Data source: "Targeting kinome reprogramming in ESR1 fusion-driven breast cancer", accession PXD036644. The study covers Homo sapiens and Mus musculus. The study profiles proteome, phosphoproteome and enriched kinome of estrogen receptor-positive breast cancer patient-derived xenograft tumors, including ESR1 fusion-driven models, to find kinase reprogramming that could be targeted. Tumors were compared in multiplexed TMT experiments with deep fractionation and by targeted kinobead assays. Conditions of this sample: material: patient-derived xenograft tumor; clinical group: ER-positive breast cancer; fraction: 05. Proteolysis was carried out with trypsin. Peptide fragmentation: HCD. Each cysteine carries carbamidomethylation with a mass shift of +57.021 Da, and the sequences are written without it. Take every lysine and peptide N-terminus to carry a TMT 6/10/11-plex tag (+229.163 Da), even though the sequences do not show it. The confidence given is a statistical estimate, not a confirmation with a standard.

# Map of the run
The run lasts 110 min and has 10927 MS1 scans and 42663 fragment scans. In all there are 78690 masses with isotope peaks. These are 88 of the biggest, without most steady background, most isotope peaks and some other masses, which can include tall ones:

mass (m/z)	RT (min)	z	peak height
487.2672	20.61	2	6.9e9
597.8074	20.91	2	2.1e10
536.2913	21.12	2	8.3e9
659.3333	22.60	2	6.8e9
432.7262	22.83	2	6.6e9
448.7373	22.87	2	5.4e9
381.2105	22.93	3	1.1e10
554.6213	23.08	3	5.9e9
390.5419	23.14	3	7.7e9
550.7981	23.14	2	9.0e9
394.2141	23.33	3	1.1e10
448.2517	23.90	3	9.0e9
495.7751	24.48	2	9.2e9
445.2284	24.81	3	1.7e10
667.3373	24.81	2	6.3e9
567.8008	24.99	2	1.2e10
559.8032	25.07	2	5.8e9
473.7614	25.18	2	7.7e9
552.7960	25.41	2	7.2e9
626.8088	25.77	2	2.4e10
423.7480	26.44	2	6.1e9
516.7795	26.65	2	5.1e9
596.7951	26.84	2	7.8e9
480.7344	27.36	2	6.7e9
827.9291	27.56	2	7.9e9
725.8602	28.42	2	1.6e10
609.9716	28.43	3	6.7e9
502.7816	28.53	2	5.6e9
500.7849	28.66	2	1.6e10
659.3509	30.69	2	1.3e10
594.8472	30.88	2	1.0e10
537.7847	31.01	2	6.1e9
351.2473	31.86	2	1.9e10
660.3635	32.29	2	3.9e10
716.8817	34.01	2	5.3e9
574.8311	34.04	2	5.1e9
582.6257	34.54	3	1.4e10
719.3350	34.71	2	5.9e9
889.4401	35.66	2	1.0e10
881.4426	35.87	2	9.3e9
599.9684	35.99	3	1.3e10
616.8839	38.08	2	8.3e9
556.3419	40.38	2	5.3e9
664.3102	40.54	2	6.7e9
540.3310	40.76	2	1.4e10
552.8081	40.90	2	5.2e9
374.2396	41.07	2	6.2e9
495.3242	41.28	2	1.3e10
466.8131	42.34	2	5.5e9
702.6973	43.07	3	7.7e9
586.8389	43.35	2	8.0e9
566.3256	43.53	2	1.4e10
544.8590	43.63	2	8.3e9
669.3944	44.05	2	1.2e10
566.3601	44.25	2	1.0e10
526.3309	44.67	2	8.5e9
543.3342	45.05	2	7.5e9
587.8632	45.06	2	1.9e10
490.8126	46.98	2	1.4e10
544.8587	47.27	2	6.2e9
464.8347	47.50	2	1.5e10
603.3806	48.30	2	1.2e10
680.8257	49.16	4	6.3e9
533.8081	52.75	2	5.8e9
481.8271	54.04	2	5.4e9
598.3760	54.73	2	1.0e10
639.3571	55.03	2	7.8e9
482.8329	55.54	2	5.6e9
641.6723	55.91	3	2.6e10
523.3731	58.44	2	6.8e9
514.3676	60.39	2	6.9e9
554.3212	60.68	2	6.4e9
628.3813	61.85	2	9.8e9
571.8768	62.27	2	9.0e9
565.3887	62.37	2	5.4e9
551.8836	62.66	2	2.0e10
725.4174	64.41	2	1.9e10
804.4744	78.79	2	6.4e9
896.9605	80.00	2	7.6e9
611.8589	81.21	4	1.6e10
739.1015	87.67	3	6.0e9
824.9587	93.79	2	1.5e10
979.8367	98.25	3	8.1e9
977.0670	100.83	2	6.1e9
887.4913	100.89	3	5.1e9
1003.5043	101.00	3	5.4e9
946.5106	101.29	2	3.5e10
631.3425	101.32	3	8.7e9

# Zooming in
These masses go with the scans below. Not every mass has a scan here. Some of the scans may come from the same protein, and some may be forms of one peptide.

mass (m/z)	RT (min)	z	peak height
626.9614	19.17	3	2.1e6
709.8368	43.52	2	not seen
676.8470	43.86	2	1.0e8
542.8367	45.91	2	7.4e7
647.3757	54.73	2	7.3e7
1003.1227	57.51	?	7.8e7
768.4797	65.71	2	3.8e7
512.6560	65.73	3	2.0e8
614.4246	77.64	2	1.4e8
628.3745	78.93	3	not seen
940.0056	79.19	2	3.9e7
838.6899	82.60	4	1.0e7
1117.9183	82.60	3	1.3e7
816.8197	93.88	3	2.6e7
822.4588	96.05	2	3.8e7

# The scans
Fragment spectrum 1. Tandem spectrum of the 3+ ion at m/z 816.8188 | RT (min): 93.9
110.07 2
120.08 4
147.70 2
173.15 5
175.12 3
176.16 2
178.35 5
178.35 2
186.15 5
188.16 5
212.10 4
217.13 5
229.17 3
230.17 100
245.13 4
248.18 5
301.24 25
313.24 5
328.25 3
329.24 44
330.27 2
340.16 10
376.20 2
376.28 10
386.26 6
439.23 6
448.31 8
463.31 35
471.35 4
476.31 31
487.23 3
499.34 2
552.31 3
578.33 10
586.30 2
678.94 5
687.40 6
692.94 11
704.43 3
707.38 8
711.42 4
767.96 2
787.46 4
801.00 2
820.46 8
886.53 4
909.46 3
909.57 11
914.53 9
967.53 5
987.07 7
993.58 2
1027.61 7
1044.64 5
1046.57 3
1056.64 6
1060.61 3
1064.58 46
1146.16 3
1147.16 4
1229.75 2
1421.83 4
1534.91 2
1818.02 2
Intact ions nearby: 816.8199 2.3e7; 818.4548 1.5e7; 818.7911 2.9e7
Interpreted peaks:
- y1 +K, 376.28
- y2 +S, 463.31
- y3 +D, 578.33
- y4 +E, 707.38
- y5 +L, 820.46
- y6 +F, 967.53
- y7 +P, 1064.58
- y8 +K, 1421.83
- y8++, 711.42
- y9 +L, 1534.91
- y9++, 767.96
- y13++, 987.07
- y14++ +F, 1060.61
- b1 +V, 329.24
- b2 +F, 476.31
- b4 +PN, 687.40
- b6 +QV, 914.53
- b7 +L, 1027.61
- b8++ +K, 692.94
- b13++, 993.58
- y7-H2O, 1046.57
- a1, 301.24
- a2, 448.31
- a6, 886.53
- internal-PN, 212.10
- internal-FP-CO, 217.13
- internal-FP, 245.13
- internal-PNQ, 340.16
- internal-PNQV, 439.23
- internal-LK, 471.35
- internal-FPNQ, 487.23
- internal-PNQVL, 552.31
- internal-PNQVLK, 909.57
- F immonium, 120.08
- cleaved tag, 230.17
Candidates:
1) VFPNQVLKPFLEDSK (firm, 99%)
Source protein: Large ribosomal subunit protein uL10m (MRPL10, Q7Z7H8)

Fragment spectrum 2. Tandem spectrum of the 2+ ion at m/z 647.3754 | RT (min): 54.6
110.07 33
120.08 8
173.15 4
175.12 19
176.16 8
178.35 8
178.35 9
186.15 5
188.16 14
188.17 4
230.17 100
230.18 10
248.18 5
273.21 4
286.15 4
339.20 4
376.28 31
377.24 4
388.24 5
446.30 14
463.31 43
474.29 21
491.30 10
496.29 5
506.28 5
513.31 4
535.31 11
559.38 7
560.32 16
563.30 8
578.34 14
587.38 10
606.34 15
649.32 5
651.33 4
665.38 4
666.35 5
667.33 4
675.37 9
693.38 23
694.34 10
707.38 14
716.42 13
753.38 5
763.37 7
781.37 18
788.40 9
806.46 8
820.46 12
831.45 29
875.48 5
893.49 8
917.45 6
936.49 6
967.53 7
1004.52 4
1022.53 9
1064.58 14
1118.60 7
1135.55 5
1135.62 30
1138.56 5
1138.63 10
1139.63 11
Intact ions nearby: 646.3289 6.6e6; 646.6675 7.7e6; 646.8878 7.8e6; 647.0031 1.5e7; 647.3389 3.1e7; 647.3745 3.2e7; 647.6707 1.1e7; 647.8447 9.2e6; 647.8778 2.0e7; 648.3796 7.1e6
Compared with scan 1, the neutral mass is about 1154.70 Da lighter. Shared peaks include scan 1's y1, y2, y3, y4, y5 and y6.
Interpreted peaks:
- y1 +K, 376.28
- y2 +S, 463.31
- y3 +D, 578.34
- y4 +E, 707.38
- y5 +L, 820.46
- y6 +F, 967.53
- b2 +PF, 474.29
- b3 +L, 587.38
- b4 +E, 716.42
- b5 +D, 831.45
- y3-H2O, 560.32
- a2, 446.30
- a3, 559.38
- F immonium, 120.08
- cleaved tag, 230.17
Candidates:
1) PFLEDSK (firm, 99%)
Source protein: Large ribosomal subunit protein uL10m (MRPL10, Q7Z7H8)

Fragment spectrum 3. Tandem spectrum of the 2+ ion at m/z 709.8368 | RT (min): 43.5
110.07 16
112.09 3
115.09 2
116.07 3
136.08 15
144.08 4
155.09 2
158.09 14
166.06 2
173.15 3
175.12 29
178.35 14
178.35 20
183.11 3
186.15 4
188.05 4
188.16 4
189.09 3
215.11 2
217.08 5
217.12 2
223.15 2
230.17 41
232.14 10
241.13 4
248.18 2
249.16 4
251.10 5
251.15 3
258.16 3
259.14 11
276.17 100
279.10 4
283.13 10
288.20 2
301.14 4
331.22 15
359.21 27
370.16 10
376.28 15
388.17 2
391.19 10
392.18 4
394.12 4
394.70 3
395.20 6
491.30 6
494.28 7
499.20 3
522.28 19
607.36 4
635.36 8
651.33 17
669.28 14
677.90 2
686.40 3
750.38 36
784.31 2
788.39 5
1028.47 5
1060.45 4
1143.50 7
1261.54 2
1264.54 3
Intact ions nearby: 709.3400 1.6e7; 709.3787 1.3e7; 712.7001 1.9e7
Interpreted peaks:
- y1 +R, 175.12
- y2 +T, 276.17
- y3 +D, 391.19
- y5 +YD, 669.28
- y6 +D, 784.31
- y8 +YL, 1060.45
- b1 +E, 359.21
- b2 +Y, 522.28
- b3 +L, 635.36
- b4 +D, 750.38
- b6 +YD, 1028.47
- b7 +D, 1143.50
- y1-NH3, 158.09
- y2-H2O, 258.16
- y2-NH3, 259.14
- a1, 331.22
- a2, 494.28
- a3, 607.36
- internal-DT-CO, 189.09
- internal-DT, 217.08
- internal-DY-CO, 251.10
- internal-DY, 279.10
- internal-YLD, 392.18
- internal-DYD, 394.12
- R-NH3 immonium, 112.09
- Y immonium, 136.08
- cleaved tag, 230.17
Candidates:
1) EYLDYDDTR (firm, 99%)
Source protein: Nucleolar complex protein 4 homolog (NOC4L, Q9BVI4)

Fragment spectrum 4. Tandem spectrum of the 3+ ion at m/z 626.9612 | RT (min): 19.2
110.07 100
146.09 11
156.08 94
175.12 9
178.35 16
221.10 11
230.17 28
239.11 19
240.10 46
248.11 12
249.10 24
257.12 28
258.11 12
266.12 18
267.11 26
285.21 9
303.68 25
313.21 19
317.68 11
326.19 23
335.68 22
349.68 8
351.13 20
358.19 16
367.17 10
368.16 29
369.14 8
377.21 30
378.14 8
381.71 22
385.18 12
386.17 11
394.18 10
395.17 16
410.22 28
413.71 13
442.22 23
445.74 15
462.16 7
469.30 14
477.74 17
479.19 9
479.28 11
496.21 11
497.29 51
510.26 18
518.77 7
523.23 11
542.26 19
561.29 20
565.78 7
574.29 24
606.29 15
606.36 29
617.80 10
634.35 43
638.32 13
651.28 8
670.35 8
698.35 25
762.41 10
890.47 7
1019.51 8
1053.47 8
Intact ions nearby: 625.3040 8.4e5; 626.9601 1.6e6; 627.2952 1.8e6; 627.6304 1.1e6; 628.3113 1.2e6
Interpreted peaks:
- y1 +H, 156.08
- y9, 1053.47
- b1 +M[+15.9949], 377.21
- b3 +PS, 561.29
- b4 +H, 698.35
- b4++, 349.68
- b5++ +Q, 413.71
- b6++ +G, 442.22
- b7++ +A, 477.74
- b8++ +E, 542.26
- b9++ +Q, 606.29
- y2-H2O, 266.12
- y2-NH3, 267.11
- y3-H2O, 394.18
- y3-NH3, 395.17
- y4-NH3, 523.23
- y5-NH3, 651.28
- b3-CH4SO, 497.29
- b4-CH4SO, 634.35
- b5-CH4SO, 762.41
- b7-CH4SO, 890.47
- b8-CH4SO, 1019.51
- a4, 670.35
- internal-GAE-H2O, 240.10
- internal-QGA, 257.12
- internal-GAE, 258.11
- internal-EQQ-H2O, 368.16
- internal-QQQ, 385.18
- internal-EQQ, 386.17
- H immonium, 110.07
- cleaved tag, 230.17
Candidates:
1) M[+15.9949]PSHQGAEQQQQQH (firm, 99%)
Source protein: Protein transport protein Sec31A (SEC31A, O94979)

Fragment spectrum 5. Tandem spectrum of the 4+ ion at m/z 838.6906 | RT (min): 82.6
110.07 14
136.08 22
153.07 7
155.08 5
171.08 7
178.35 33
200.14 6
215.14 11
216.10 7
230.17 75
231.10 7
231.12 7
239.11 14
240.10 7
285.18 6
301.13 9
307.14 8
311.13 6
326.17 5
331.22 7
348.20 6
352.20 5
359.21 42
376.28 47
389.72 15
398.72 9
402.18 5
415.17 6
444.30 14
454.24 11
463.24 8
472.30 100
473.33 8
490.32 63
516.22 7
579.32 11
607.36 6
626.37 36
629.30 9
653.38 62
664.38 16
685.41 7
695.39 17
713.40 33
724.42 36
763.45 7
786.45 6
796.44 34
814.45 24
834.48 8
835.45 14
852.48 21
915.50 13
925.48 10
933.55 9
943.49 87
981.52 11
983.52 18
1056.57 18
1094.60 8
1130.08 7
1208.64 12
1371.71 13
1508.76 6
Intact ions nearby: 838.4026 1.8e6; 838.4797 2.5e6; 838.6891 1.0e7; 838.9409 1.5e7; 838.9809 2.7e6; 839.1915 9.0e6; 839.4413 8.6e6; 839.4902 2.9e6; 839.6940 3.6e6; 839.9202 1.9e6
Interpreted peaks:
- y1 +K, 376.28
- y2 +N, 490.32
- y3 +Y, 653.38
- y4 +A, 724.42
- y5 +Q, 852.48
- y6 +E, 981.52
- y7 +L, 1094.60
- y8 +N, 1208.64
- y9 +Y, 1371.71
- y10 +H, 1508.76
- b1 +E, 359.21
- b2 +L, 472.30
- b4 +PG, 626.37
- b5 +S, 713.40
- b6 +T, 814.45
- b7 +E, 943.49
- b8 +L, 1056.57
- y5-NH3, 835.45
- b5-H2O, 695.39
- b6-H2O, 796.44
- b7-H2O, 925.48
- a1, 331.22
- a2, 444.30
- a5, 685.41
- a6, 786.45
- a7, 915.50
- internal-PG, 155.08
- internal-LT, 215.14
- internal-TN, 216.10
- internal-TE, 231.10
- internal-TH, 239.11
- internal-HY, 301.13
- internal-ITH, 352.20
- internal-THY, 402.18
- internal-HYN, 415.17
- internal-THYN, 516.22
- H immonium, 110.07
- Y immonium, 136.08
- cleaved tag, 230.17
Candidates:
1) ELPGSTELTGSTNLITHYNLEQAYNK (firm, 99%)
Source protein: Mediator of RNA polymerase II transcription subunit 19 (MED19, A0JLT2)

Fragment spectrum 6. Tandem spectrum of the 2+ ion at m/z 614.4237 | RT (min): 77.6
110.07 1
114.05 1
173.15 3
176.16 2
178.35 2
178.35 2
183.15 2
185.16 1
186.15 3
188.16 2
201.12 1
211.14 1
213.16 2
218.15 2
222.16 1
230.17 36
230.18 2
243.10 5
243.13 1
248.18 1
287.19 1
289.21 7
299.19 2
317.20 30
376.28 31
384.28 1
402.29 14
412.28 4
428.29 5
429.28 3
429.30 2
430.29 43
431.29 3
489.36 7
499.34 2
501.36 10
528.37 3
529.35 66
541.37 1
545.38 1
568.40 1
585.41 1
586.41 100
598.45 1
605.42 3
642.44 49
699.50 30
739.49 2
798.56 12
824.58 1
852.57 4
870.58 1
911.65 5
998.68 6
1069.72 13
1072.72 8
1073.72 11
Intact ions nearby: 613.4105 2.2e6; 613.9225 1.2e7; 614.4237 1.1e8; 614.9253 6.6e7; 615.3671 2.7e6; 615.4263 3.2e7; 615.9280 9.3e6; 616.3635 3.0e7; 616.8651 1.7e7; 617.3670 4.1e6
Interpreted peaks:
- y1 +K, 376.28
- y2 +L, 489.36
- y3 +P, 586.41
- y4 +L, 699.50
- y5 +V, 798.56
- y6 +I, 911.65
- b1 +S, 317.20
- b2 +I, 430.29
- b3 +V, 529.35
- b4 +L, 642.44
- b5 +P, 739.49
- b6 +L, 852.57
- y3-H2O, 568.40
- b2-H2O, 412.28
- a1, 289.21
- a2, 402.29
- a3, 501.36
- a6, 824.58
- parent-H2O++, 605.42
- internal-LP-CO, 183.15
- internal-IV-CO, 185.16
- internal-LP, 211.14
- internal-IV, 213.16
- cleaved tag, 230.17
Candidates:
1) SIVLPLK (firm, 98%)
Source protein: Protein transport protein Sec31A (SEC31A, O94979) (or a close relative)

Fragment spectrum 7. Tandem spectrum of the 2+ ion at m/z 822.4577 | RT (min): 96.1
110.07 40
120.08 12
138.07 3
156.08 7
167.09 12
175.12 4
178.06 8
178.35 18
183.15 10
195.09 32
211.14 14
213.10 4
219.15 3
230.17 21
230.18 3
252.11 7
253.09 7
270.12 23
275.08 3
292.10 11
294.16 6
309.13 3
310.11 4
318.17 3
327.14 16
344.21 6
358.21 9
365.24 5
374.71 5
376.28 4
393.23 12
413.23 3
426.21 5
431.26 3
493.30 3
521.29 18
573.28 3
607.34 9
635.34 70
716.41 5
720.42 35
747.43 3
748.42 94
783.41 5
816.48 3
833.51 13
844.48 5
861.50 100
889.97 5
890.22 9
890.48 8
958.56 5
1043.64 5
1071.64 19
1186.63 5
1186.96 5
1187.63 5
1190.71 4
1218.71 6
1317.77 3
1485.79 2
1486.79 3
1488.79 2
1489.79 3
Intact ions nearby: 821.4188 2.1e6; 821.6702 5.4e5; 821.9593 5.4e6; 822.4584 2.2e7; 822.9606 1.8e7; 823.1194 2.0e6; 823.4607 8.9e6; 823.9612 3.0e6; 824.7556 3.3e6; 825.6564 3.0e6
Interpreted peaks:
- y2 +HN, 270.12
- y3 +G, 327.14
- y4 +V, 426.21
- y5 +F, 573.28
- y7 +PL, 783.41
- b1 +Y, 393.23
- b2 +Q, 521.29
- b3 +N, 635.34
- b4 +L, 748.42
- b5 +L, 861.50
- b6 +P, 958.56
- b7 +L, 1071.64
- b8 +F, 1218.71
- b9 +V, 1317.77
- y2-H2O, 252.11
- y2-NH3, 253.09
- y3-H2O, 309.13
- y3-NH3, 310.11
- b5-NH3, 844.48
- b11-H2O++, 747.43
- a1, 365.24
- a2, 493.30
- a3, 607.34
- a4, 720.42
- a5, 833.51
- a7, 1043.64
- a8, 1190.71
- internal-GH-CO, 167.09
- internal-LP-CO, 183.15
- internal-GH, 195.09
- internal-LP, 211.14
- internal-VGH, 294.16
- internal-PLF, 358.21
- H immonium, 110.07
- F immonium, 120.08
- cleaved tag, 230.17
Candidates:
1) YQNLLPLFVGHN (firm, 99%)
Source protein: Large ribosomal subunit protein uL10m (MRPL10, Q7Z7H8)

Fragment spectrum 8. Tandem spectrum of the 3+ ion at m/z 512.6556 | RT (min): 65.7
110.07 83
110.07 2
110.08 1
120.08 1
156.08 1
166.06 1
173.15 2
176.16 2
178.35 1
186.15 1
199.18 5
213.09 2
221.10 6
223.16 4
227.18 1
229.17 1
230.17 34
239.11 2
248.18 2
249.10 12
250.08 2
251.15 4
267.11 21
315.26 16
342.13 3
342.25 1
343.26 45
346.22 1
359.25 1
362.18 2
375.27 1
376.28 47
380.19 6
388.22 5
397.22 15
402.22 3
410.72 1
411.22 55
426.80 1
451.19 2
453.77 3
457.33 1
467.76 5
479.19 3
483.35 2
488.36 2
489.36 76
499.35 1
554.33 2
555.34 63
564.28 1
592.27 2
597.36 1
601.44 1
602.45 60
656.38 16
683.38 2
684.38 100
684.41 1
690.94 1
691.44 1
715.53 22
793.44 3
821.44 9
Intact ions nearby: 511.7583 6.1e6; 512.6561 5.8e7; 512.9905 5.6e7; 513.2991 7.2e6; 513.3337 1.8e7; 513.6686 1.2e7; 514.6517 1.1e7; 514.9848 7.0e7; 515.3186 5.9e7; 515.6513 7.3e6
Interpreted peaks:
- y1 +K, 376.28
- y2 +L, 489.36
- y3 +I, 602.45
- y4 +L, 715.53
- y5++ +H, 426.80
- y8++ +PDE, 597.36
- b1 +I, 343.26
- b3 +PD, 555.34
- b4 +E, 684.38
- b5 +H, 821.44
- b5++, 411.22
- b6++ +L, 467.76
- y1-NH3, 359.25
- b5-H2O++, 402.22
- a1, 315.26
- a4, 656.38
- a5, 793.44
- internal-LI-CO, 199.18
- internal-PD, 213.09
- internal-HL-CO, 223.16
- internal-LI, 227.18
- internal-EH-CO, 239.11
- internal-EH-H2O, 249.10
- internal-HL, 251.15
- internal-EH, 267.11
- internal-PDE, 342.13
- internal-EHL-H2O, 362.18
- internal-EHL, 380.19
- internal-PDEH, 479.19
- internal-PDEHL, 592.27
- H immonium, 110.07
- cleaved tag, 230.17
Candidates:
1) IPDEHLILK (firm, 99%)
Source protein: Protein transport protein Sec31A (SEC31A, O94979)

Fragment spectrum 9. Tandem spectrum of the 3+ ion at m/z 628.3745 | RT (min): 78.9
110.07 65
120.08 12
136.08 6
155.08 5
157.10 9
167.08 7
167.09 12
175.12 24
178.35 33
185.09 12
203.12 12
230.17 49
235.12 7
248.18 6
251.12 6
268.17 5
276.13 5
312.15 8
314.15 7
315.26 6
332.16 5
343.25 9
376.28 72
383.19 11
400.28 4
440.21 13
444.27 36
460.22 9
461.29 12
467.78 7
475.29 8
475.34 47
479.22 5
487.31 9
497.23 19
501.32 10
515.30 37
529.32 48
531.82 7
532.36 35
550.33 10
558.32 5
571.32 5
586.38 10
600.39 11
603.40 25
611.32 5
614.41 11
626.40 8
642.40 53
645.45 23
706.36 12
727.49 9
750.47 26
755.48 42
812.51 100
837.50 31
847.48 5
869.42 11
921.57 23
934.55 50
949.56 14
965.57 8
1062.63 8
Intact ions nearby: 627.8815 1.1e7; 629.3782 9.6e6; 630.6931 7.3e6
Interpreted peaks:
- y1 +K, 376.28
- y2 +V, 475.34
- y3 +Q, 603.40
- y4 +F, 750.47
- y5 +S, 837.50
- y6 +P, 934.55
- y6++, 467.78
- b1 +L, 343.25
- b2 +G, 400.28
- b3 +E, 529.32
- b4 +L, 642.40
- b5 +L, 755.48
- b6 +G, 812.51
- b7 +H, 949.56
- b7++, 475.29
- y3-NH3, 586.38
- b9-H2O++, 558.32
- a1, 315.26
- a3, 501.32
- a4, 614.41
- a5, 727.49
- a7, 921.57
- internal-PS-CO, 157.10
- internal-PS-H2O, 167.08
- internal-PS, 185.09
- internal-HP, 235.12
- internal-FQ, 276.13
- internal-PSF-H2O, 314.15
- internal-PSF, 332.16
- internal-PSFQ, 460.22
- H immonium, 110.07
- F immonium, 120.08
- cleaved tag, 230.17
Candidates:
1) LGELLGHPSFQVK (firm, 99%)
Source protein: Nucleolar complex protein 4 homolog (NOC4L, Q9BVI4)

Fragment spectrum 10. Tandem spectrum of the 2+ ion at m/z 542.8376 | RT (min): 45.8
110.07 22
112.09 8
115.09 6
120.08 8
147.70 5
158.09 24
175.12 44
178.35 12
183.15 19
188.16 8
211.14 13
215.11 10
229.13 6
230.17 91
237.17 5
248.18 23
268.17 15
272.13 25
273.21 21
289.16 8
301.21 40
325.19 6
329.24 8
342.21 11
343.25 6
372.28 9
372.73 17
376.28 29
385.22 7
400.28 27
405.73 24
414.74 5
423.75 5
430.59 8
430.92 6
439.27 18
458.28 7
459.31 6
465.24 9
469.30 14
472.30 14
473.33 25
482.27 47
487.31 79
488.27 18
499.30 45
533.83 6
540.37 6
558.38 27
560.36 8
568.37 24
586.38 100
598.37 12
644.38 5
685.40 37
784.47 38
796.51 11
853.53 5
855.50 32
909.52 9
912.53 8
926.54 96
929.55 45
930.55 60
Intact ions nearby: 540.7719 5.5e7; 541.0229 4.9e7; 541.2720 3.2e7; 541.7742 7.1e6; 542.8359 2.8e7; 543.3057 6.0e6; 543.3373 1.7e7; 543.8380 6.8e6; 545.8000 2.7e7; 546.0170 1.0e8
Interpreted peaks:
- y1 +R, 175.12
- y3 +GG, 289.16
- y5 +PL, 499.30
- y6 +V, 598.37
- y7 +S, 685.40
- y8 +V, 784.47
- b1 +A, 301.21
- b2 +V, 400.28
- b3 +S, 487.31
- b4 +V, 586.38
- b6 +PL, 796.51
- b7 +G, 853.53
- y1-NH3, 158.09
- y2-NH3, 215.11
- y3-NH3, 272.13
- y4-NH3, 385.22
- y5-NH3, 482.27
- b3-H2O, 469.30
- b4-H2O, 568.37
- a1, 273.21
- a2, 372.28
- a3, 459.31
- a4, 558.38
- parent-H2O++, 533.83
- internal-PL-CO, 183.15
- internal-PL, 211.14
- internal-PLG, 268.17
- internal-PLGG, 325.19
- R-NH3 immonium, 112.09
- cleaved tag, 230.17
Candidates:
1) AVSVPLGGR (firm, 99%)
Source protein: Epithelial discoidin domain-containing receptor 1 (DDR1, Q08345)

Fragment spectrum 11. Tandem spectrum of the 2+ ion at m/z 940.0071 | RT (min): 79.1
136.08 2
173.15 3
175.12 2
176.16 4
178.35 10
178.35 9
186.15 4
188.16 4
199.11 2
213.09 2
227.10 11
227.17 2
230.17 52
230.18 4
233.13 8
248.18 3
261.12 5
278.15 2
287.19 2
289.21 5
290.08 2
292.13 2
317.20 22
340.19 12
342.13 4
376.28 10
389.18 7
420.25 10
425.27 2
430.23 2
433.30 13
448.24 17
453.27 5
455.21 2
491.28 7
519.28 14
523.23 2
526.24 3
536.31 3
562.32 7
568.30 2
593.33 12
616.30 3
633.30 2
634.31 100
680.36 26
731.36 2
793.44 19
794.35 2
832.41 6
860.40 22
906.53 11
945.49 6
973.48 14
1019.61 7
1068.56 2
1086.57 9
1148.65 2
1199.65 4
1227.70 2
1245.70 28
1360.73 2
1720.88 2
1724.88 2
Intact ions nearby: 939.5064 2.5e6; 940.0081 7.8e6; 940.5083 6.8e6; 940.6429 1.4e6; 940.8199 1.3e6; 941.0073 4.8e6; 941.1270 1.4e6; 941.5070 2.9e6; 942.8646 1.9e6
Interpreted peaks:
- y1 +K, 376.28
- y2 +G, 433.30
- y3 +C, 593.33
- y4 +S, 680.36
- y5 +L, 793.44
- y6 +L, 906.53
- y7 +L, 1019.61
- y8 +E, 1148.65
- y9 +P, 1245.70
- y10 +D, 1360.73
- b1 +S, 317.20
- b2 +M, 448.24
- b3 +A, 519.28
- b4 +D, 634.31
- b5 +P, 731.36
- b6 +E, 860.40
- b7 +L, 973.48
- b8 +L, 1086.57
- b9 +L, 1199.65
- y9-H2O, 1227.70
- b2-H2O, 430.23
- b4-H2O, 616.30
- b8-H2O, 1068.56
- a1, 289.21
- a2, 420.25
- a3, 491.28
- a6, 832.41
- a7, 945.49
- internal-PE-CO, 199.11
- internal-DP, 213.09
- internal-PE, 227.10
- internal-LL, 227.17
- internal-PEL, 340.19
- internal-DPE, 342.13
- internal-PELL, 453.27
- internal-DPEL, 455.21
- cleaved tag, 230.17
Candidates:
1) SMADPELLLSCGK (firm, 99%)
Source protein: Protein transport protein Sec31A (SEC31A, O94979)

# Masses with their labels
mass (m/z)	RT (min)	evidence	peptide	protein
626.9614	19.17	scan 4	M[+15.9949]PSHQGAEQQQQQH	SEC31A
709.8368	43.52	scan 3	EYLDYDDTR	NOC4L
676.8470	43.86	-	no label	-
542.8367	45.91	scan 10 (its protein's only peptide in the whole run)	AVSVPLGGR	DDR1 (rests on one peptide)
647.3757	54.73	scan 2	PFLEDSK	MRPL10
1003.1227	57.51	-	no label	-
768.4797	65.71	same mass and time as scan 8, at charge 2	IPDEHLILK	SEC31A
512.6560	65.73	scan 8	IPDEHLILK	SEC31A
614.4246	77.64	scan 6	SIVLPLK	SEC31A (or a close relative)
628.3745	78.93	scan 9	LGELLGHPSFQVK	NOC4L
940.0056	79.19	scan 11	SMADPELLLSCGK	SEC31A
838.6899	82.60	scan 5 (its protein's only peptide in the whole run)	ELPGSTELTGSTNLITHYNLEQAYNK	MED19 (rests on one peptide)
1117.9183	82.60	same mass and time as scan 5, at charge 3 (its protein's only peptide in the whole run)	ELPGSTELTGSTNLITHYNLEQAYNK	MED19 (rests on one peptide)
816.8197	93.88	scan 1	VFPNQVLKPFLEDSK	MRPL10
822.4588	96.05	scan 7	YQNLLPLFVGHN	MRPL10

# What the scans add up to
- Scans 1, 2 and 7: 3 peptides of Large ribosomal subunit protein uL10m (MRPL10, Q7Z7H8). These scans cover residues 125-151 of its 261 residues.
- Scans 3 and 9: 2 peptides of Nucleolar complex protein 4 homolog (NOC4L, Q9BVI4). These scans cover residues 103-115 and 173-181 of its 516 residues.
- Scans 4, 6, 8 and 11: 4 peptides of Protein transport protein Sec31A (SEC31A, O94979). These scans cover residues 269-281, 378-384, 412-425 and 1112-1120 of its 1220 residues. 1 of the peptides could also come from a close relative.